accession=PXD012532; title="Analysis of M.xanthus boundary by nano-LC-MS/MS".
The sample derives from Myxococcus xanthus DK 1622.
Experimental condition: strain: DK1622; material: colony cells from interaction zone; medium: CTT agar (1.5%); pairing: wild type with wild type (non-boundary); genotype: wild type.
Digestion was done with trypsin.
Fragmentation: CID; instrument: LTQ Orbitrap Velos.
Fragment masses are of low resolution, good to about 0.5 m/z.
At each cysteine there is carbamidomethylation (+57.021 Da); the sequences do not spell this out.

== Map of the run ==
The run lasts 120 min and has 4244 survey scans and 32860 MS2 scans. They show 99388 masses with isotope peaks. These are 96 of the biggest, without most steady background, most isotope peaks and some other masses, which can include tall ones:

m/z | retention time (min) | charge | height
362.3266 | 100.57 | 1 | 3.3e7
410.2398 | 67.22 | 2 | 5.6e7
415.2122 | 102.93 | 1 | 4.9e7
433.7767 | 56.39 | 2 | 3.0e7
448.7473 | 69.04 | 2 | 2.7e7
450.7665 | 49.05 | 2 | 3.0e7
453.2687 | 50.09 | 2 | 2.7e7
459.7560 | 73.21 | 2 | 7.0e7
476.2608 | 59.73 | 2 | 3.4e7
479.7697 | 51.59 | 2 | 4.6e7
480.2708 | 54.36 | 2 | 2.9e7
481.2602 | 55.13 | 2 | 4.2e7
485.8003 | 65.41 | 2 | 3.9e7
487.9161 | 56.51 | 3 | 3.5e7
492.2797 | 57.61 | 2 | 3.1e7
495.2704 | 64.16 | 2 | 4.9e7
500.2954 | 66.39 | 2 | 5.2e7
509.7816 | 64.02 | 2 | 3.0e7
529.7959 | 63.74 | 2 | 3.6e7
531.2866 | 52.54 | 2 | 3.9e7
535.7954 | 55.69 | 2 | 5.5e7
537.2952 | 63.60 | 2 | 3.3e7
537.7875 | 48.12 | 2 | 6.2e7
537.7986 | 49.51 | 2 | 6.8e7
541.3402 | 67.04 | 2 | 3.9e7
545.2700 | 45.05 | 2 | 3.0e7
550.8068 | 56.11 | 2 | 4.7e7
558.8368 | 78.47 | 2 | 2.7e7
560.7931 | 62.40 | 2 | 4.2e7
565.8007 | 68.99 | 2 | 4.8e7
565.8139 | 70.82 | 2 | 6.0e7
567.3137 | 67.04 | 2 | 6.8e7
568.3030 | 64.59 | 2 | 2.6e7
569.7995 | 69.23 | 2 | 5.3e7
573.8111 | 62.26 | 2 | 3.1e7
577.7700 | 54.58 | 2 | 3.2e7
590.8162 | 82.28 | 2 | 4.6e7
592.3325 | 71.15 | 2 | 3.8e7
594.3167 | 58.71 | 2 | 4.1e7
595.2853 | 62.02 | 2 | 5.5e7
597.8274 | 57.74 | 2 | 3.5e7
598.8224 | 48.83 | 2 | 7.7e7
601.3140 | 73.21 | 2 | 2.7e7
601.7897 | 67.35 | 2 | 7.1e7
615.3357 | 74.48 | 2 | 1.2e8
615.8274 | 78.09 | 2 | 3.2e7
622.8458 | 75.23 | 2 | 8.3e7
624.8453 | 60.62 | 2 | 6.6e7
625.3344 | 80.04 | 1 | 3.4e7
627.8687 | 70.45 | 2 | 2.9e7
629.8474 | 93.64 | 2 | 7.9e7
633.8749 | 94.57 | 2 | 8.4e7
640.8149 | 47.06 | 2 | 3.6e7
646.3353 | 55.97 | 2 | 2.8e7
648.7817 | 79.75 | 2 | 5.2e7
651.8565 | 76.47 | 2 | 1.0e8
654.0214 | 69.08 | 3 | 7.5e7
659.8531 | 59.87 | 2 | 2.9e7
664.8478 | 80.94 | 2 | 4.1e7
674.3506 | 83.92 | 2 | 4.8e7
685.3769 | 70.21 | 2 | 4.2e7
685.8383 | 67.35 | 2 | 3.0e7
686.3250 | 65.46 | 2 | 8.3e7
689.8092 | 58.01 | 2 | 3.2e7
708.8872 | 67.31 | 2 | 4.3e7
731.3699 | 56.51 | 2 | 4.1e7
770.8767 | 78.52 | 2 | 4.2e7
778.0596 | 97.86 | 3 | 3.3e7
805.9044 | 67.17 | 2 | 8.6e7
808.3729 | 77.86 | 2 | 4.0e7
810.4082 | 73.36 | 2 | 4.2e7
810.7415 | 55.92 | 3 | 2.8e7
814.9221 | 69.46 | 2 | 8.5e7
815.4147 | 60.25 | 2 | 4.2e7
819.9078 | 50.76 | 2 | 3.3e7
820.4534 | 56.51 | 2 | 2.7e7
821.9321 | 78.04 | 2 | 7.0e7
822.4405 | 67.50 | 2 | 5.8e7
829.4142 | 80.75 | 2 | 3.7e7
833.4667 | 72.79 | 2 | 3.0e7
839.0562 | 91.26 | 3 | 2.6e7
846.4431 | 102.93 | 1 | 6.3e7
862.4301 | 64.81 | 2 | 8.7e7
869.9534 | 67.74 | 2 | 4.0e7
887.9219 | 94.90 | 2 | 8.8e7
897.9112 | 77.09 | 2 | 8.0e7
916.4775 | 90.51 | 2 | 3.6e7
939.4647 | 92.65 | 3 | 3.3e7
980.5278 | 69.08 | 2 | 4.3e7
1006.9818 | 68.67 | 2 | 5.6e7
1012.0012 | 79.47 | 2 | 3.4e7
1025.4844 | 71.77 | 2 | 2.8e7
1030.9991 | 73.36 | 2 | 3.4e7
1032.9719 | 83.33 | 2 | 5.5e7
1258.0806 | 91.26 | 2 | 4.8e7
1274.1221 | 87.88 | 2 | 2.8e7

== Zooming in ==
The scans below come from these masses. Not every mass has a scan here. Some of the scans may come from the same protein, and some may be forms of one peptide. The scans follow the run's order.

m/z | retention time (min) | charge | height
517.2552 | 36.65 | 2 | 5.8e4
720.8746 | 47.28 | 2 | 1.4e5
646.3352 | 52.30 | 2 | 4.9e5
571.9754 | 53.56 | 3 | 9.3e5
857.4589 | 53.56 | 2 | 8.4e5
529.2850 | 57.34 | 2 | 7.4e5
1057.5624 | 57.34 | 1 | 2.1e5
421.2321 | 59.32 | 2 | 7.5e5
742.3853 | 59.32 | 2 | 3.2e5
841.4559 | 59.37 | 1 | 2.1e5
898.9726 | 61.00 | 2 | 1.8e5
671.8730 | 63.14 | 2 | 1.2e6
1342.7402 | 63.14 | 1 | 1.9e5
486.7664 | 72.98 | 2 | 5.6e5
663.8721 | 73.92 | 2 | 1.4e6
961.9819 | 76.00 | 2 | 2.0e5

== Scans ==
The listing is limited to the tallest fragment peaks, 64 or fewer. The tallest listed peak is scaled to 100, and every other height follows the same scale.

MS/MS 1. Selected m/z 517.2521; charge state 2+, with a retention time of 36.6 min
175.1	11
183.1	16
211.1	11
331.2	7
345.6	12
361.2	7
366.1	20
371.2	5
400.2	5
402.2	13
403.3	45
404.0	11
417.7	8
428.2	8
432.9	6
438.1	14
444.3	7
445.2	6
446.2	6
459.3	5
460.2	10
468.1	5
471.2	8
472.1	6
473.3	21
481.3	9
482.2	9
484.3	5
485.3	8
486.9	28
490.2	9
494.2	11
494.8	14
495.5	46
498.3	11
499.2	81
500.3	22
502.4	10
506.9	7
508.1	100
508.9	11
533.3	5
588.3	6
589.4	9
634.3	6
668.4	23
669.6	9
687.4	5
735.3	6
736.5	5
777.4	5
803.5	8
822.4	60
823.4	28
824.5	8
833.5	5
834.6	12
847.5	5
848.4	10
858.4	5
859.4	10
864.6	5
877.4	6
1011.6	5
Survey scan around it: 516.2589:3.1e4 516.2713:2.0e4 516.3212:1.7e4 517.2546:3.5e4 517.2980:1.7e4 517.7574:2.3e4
Proposed peptides: unassigned

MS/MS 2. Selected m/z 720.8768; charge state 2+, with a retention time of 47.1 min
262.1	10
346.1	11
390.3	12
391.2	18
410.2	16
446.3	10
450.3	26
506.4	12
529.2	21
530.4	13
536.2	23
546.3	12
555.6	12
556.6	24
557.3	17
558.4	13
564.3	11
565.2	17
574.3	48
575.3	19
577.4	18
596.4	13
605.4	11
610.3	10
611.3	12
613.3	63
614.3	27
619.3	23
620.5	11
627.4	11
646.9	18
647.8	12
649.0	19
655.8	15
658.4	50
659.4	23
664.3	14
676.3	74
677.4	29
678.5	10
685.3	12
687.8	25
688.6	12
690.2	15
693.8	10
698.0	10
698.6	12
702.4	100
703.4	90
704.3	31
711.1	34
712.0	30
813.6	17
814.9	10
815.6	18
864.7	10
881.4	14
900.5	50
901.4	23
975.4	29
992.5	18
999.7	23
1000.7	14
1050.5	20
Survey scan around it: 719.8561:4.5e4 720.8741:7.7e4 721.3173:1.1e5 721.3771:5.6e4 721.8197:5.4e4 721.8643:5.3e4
Proposed peptides: {"ITVQVSHVADESR": "99%"}
Source protein: Lipoprotein (MXAN_2270, Q1DA32)
Peaks accounted for:
262.1 → y2
391.2 → y3
506.4 → y4
564.3 → y10++
577.4 → y5
610.3 → b6-H2O
611.3 → b6-NH3
664.3 → y12++
676.3 → y6
677.4 → y6 isotope
813.6 → y7
900.5 → y8
901.4 → y8 isotope
999.7 → y9
1000.7 → y9 isotope
1050.5 → b10

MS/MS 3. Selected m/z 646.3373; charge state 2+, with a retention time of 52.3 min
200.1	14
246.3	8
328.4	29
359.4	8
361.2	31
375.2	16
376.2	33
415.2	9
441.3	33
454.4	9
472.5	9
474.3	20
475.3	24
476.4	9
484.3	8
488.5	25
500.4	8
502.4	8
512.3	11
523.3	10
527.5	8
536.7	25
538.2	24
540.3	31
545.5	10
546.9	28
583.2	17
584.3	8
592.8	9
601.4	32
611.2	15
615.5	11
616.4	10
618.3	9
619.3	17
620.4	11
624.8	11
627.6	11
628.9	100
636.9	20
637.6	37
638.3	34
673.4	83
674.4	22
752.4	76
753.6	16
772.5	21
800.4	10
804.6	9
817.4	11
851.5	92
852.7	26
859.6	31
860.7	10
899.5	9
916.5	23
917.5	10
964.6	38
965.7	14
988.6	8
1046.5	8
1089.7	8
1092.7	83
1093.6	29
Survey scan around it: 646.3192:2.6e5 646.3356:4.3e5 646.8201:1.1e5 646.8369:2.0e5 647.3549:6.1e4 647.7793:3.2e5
Proposed peptides: {"AQQIVNYVNDK": "99%"}
Source protein: Protein translocase subunit SecD (secD, Q1D3B6)
Peaks accounted for:
200.1 → b2
359.4 → y3-NH3
376.2 → y3
441.3 → b4
475.3 → y4
476.4 → y4 isotope
512.3 → a5
523.3 → b5-NH3
540.3 → b5
546.9 → y9++
611.2 → y10++
637.6 → parent-H2O++
638.3 → y5
752.4 → y6
753.6 → y6 isotope
800.4 → b7-NH3
817.4 → b7
851.5 → y7
852.7 → y7 isotope
899.5 → b8-NH3
916.5 → b8
917.5 → b8 isotope
964.6 → y8
965.7 → y8 isotope
1092.7 → y9
1093.6 → y9 isotope

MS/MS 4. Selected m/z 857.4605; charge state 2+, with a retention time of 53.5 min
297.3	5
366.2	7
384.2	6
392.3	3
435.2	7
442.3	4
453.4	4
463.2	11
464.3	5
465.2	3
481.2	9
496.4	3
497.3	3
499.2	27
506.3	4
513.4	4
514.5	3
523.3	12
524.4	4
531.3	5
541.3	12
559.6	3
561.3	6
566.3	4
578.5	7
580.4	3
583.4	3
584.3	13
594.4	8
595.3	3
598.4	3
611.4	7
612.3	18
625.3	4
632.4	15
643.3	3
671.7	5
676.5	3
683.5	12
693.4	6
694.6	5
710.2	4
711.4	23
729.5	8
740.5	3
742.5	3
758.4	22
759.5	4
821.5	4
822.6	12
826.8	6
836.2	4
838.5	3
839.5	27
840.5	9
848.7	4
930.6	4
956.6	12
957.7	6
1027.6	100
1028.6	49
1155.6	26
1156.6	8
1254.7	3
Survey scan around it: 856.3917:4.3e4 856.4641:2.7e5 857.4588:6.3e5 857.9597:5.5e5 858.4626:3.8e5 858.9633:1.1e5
Proposed peptides: {"TTLGSVKPGDQVNLER": "90%"}
Source protein: Riboflavin synthase (ribE, Q1D348)
Peaks accounted for:
442.3 → b5-H2O
541.3 → b6-H2O
578.5 → y10++
612.3 → y5-H2O
740.5 → y6-H2O
758.4 → y6
759.5 → y6 isotope
930.6 → y8
956.6 → b10
957.7 → b10 isotope
1027.6 → y9
1028.6 → y9 isotope
1155.6 → y10
1156.6 → y10 isotope
1254.7 → y11

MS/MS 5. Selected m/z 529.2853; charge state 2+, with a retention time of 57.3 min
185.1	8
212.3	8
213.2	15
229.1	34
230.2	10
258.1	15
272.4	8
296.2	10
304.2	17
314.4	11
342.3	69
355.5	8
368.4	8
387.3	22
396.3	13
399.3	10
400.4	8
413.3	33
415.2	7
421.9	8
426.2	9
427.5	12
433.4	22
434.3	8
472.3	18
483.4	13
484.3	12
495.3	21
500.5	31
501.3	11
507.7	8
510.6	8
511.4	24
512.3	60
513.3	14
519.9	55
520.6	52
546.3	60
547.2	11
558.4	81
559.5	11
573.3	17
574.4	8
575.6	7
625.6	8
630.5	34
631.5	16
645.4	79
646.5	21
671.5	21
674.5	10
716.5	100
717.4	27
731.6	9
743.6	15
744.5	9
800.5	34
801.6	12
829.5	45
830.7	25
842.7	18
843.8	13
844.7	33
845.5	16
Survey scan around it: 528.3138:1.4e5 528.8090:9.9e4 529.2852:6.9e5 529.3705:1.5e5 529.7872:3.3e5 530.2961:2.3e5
Proposed peptides: {"NNLAVLEER": "99%"}
Source protein: Protein translocase subunit SecD (secD, Q1D3B6)
Peaks accounted for:
212.3 → b2-NH3
229.1 → b2
304.2 → y2
342.3 → b3
396.3 → b4-NH3
413.3 → b4
433.4 → y3
434.3 → y3 isotope
472.3 → y8++
495.3 → b5-NH3
512.3 → b5
513.3 → b5 isotope
519.9 → parent-H2O++
546.3 → y4
547.2 → y4 isotope
625.6 → b6
645.4 → y5
646.5 → y5 isotope
716.5 → y6
717.4 → y6 isotope
829.5 → y7
830.7 → y7 isotope

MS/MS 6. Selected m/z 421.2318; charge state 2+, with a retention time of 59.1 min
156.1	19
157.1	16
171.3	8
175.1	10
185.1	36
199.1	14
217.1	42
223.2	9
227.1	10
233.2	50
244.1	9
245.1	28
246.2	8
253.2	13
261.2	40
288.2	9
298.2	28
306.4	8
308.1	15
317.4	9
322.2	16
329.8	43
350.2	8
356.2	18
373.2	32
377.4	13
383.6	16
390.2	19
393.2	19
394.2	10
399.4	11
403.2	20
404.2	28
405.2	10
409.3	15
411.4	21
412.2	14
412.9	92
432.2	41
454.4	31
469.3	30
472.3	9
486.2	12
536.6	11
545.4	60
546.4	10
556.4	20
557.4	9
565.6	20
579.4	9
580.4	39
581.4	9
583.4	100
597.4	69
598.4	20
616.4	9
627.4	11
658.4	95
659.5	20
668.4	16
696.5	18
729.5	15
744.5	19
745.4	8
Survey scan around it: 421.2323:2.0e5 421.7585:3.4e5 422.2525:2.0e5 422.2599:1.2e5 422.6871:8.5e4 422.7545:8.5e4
Proposed peptides: {"PFQITVH": "95%"}
Source protein: STAS/SEC14 domain-containing protein (MXAN_6351, Q1CYP8)
Peaks accounted for:
156.1 → y1
217.1 → a2
227.1 → b2-H2O
245.1 → b2
356.2 → y3 or b3-NH3
373.2 → b3
469.3 → y4
486.2 → b4
597.4 → y5
598.4 → y5 isotope
744.5 → y6
745.4 → y6 isotope

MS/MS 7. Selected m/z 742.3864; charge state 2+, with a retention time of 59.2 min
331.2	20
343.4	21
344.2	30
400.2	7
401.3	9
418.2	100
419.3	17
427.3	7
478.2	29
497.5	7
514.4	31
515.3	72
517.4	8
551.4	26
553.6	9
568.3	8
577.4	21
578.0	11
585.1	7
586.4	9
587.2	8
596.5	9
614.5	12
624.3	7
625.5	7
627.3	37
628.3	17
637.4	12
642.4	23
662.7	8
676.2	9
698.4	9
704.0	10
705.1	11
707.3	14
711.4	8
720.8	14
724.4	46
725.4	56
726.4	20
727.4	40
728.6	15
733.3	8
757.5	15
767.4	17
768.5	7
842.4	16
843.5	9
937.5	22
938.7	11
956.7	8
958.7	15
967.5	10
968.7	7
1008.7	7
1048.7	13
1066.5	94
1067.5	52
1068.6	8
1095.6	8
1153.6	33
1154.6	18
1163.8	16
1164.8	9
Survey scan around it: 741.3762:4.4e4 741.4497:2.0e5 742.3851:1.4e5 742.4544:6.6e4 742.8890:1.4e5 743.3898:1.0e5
Proposed peptides: {"TGGDPTLDPIVPSSK": "99%"}
Source protein: Lipoprotein (MXAN_2270, Q1DA32)
Peaks accounted for:
331.2 → b4
418.2 → y4
419.3 → y4 isotope
478.2 → y9++
577.4 → y11++
624.3 → b7-H2O
642.4 → b7
727.4 → y7
733.3 → parent-H2O++
842.4 → y8
843.5 → y8 isotope
937.5 → y9-H2O
938.7 → y9-H2O isotope
967.5 → b10
1066.5 → b11
1067.5 → b11 isotope
1153.6 → y11
1154.6 → y11 isotope

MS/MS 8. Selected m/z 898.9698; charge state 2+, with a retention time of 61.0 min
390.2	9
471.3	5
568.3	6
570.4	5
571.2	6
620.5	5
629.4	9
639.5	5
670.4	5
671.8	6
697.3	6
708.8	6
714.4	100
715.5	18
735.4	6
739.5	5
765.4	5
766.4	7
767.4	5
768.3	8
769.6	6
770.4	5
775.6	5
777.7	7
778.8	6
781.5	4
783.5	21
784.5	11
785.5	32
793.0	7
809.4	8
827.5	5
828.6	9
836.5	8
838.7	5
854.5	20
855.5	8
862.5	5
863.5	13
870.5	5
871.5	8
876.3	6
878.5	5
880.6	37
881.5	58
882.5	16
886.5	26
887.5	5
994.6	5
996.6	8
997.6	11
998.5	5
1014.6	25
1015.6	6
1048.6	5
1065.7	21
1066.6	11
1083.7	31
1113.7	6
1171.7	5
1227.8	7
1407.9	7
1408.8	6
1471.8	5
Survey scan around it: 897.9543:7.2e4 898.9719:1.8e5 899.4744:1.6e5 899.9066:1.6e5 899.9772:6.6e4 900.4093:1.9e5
Proposed peptides: {"IVLDENVQTAPNINEK": "99%"}
Source protein: Protein translocase subunit SecD (secD, Q1D3B6)
Peaks accounted for:
390.2 → y3
570.4 → b5
697.3 → y6-NH3
714.4 → y6
715.5 → y6 isotope
765.4 → b7-H2O
766.4 → b7-NH3
783.5 → b7
784.5 → b7 isotope
785.5 → y7
793.0 → y14++
886.5 → y8
887.5 → y8 isotope
994.6 → b9-H2O
996.6 → y9-H2O
997.6 → y9-NH3
998.5 → y9-NH3 isotope
1014.6 → y9
1015.6 → y9 isotope
1065.7 → b10-H2O
1083.7 → b10
1113.7 → y10
1227.8 → y11
1407.9 → b13
1408.8 → b13 isotope
1471.8 → y13

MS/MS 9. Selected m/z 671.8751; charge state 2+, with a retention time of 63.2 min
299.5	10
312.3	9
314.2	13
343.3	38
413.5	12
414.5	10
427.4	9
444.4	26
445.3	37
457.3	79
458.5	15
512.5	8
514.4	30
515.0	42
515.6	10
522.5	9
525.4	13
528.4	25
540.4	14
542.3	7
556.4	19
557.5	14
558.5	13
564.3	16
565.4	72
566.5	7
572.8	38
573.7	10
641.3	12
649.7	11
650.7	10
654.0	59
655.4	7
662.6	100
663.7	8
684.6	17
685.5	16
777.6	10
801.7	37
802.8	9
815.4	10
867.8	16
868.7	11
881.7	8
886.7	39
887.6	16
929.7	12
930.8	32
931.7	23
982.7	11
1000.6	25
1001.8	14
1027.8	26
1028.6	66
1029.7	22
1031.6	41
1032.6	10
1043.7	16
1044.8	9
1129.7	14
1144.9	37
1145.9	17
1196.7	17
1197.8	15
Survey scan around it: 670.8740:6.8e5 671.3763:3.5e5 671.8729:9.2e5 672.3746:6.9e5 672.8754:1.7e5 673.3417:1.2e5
Proposed peptides: {"VVLTECIANPVK": "99%"}
Source protein: Protein translocase subunit SecD (secD, Q1D3B6)
Peaks accounted for:
312.3 → b3
343.3 → y3
413.5 → b4
457.3 → y4
458.5 → y4 isotope
514.4 → a5
528.4 → y5
542.3 → b5
572.8 → y10++
641.3 → y6
662.6 → parent-H2O++
684.6 → b6-H2O
801.7 → y7
802.8 → y7 isotope
815.4 → b7
886.7 → b8
887.6 → b8 isotope
930.8 → y8
931.7 → y8 isotope
982.7 → b9-H2O
1000.6 → b9
1001.8 → b9 isotope
1031.6 → y9
1032.6 → y9 isotope
1144.9 → y10
1145.9 → y10 isotope
1196.7 → b11
1197.8 → b11 isotope

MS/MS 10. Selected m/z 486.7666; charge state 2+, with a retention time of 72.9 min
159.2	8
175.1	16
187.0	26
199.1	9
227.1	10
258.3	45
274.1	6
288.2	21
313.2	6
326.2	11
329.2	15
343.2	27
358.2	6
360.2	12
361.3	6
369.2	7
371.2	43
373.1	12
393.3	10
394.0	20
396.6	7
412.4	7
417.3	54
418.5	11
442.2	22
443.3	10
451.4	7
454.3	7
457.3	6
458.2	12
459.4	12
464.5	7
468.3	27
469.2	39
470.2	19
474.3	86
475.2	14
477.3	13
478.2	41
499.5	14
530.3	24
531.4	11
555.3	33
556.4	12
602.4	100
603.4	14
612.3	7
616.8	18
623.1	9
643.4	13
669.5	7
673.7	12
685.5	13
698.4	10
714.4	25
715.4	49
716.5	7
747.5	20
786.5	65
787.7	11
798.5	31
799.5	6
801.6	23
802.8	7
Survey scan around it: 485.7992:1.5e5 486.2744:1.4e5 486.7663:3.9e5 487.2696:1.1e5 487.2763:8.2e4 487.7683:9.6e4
Proposed peptides: {"GEALQWLR": "99%"}
Source protein: STAS/SEC14 domain-containing protein (MXAN_6351, Q1CYP8)
Peaks accounted for:
175.1 → y1
187.0 → b2
258.3 → b3
288.2 → y2
358.2 → y5++
371.2 → b4
457.3 → y3-NH3
458.2 → y7++
474.3 → y3
475.2 → y3 isotope
478.2 → parent-H2O++
602.4 → y4
603.4 → y4 isotope
698.4 → y5-NH3
715.4 → y5
716.5 → y5 isotope
786.5 → y6
798.5 → b7
799.5 → b7 isotope

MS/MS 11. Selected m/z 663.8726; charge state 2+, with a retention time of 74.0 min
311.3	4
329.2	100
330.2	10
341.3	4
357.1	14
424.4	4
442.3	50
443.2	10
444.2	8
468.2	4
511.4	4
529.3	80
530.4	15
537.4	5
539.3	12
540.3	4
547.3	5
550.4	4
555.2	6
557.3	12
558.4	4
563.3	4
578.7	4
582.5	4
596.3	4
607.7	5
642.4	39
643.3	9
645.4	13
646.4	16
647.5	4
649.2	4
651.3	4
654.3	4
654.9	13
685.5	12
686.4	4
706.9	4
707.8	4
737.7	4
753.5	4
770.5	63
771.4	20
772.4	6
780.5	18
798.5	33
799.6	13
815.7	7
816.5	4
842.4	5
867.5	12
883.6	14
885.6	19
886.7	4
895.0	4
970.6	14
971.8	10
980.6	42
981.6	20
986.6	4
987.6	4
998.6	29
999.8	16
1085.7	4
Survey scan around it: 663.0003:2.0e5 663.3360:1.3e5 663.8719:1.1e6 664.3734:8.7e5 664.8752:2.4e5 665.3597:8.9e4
Proposed peptides: {"LGADSIQISLPGR": "99%"}
Source protein: Protein translocase subunit SecD (secD, Q1D3B6)
Peaks accounted for:
311.3 → y3-H2O
329.2 → y3
357.1 → b4
442.3 → y4
443.2 → y4 isotope
444.2 → b5
511.4 → y5-H2O
529.3 → y5
530.4 → y5 isotope
539.3 → b6-H2O
540.3 → b6-H2O isotope
557.3 → b6
558.4 → b6 isotope
642.4 → y6
643.3 → y6 isotope
654.9 → parent-H2O++
685.5 → b7
686.4 → b7 isotope
753.5 → y7-NH3
770.5 → y7
771.4 → y7 isotope
780.5 → b8-H2O
798.5 → b8
799.6 → b8 isotope
867.5 → b9-H2O
883.6 → y8
885.6 → b9
886.7 → b9 isotope
970.6 → y9
971.8 → y9 isotope
980.6 → b10-H2O
998.6 → b10
1085.7 → y10

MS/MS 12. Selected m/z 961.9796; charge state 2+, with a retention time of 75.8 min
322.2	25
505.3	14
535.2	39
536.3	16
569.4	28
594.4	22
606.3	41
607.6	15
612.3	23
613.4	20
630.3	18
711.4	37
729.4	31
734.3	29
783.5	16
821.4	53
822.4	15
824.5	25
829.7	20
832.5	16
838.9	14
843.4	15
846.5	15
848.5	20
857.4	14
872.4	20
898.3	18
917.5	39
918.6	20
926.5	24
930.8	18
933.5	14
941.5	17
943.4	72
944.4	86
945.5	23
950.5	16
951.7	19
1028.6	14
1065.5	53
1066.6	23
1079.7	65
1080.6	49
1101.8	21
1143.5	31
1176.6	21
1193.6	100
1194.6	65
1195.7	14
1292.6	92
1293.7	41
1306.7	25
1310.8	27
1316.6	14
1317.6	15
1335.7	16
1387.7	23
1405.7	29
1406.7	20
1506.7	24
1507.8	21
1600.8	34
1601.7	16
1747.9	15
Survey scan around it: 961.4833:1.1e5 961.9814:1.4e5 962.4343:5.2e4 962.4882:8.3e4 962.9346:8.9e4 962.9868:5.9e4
Proposed peptides: {"SGASLTLVQDESQANVFR isolated at M+1": "90%"}
Source protein: Protein translocase subunit SecD (secD, Q1D3B6)
Peaks accounted for:
322.2 → y2
535.2 → y4
536.3 → y4 isotope
606.3 → y5
612.3 → b7-H2O
630.3 → b7
711.4 → b8-H2O
729.4 → b8
734.3 → y6
821.4 → y7
822.4 → y7 isotope
857.4 → b9
933.5 → y8-NH3
950.5 → y8
1065.5 → y9
1066.6 → y9 isotope
1176.6 → y10-NH3
1193.6 → y10
1194.6 → y10 isotope
1292.6 → y11
1293.7 → y11 isotope
1316.6 → b13
1317.6 → b13 isotope
1387.7 → b14
1405.7 → y12
1406.7 → y12 isotope
1506.7 → y13
1507.8 → y13 isotope
1600.8 → b16
1601.7 → b16 isotope
1747.9 → b17

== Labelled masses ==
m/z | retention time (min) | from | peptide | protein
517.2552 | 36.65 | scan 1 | unlabelled | -
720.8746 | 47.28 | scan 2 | ITVQVSHVADESR | Lipoprotein (Q1DA32)
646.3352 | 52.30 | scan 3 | AQQIVNYVNDK | secD
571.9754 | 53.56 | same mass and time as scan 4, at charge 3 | TTLGSVKPGDQVNLER | ribE
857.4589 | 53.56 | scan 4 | TTLGSVKPGDQVNLER | ribE
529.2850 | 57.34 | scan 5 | NNLAVLEER | secD
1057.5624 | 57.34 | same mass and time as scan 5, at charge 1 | NNLAVLEER | secD
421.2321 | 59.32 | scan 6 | PFQITVH | STAS/SEC14 domain-containing protein (Q1CYP8)
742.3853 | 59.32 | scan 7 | TGGDPTLDPIVPSSK | Lipoprotein (Q1DA32)
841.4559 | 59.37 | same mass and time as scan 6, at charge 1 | PFQITVH | STAS/SEC14 domain-containing protein (Q1CYP8)
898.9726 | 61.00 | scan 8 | IVLDENVQTAPNINEK | secD
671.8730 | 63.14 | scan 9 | VVLTECIANPVK | secD
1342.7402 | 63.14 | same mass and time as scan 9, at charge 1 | VVLTECIANPVK | secD
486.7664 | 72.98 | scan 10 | GEALQWLR | STAS/SEC14 domain-containing protein (Q1CYP8)
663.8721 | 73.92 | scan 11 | LGADSIQISLPGR | secD
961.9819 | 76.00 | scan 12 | SGASLTLVQDESQANVFR isolated at M+1 | secD

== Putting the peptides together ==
- Scans 2 and 7: 2 peptides of Lipoprotein (MXAN_2270, Q1DA32). These scans cover residues 595-607 and 736-750 of its 768 residues.
- Scans 3, 5, 8, 9, 11 and 12: 6 peptides of Protein translocase subunit SecD (secD, Q1D3B6). These scans cover residues 39-47, 89-99, 145-162, 190-202, 278-289 and 353-368 of its 590 residues.
- Scans 6 and 10: 2 peptides of STAS/SEC14 domain-containing protein (MXAN_6351, Q1CYP8). These scans cover residues 2-8 and 113-120 of its 125 residues.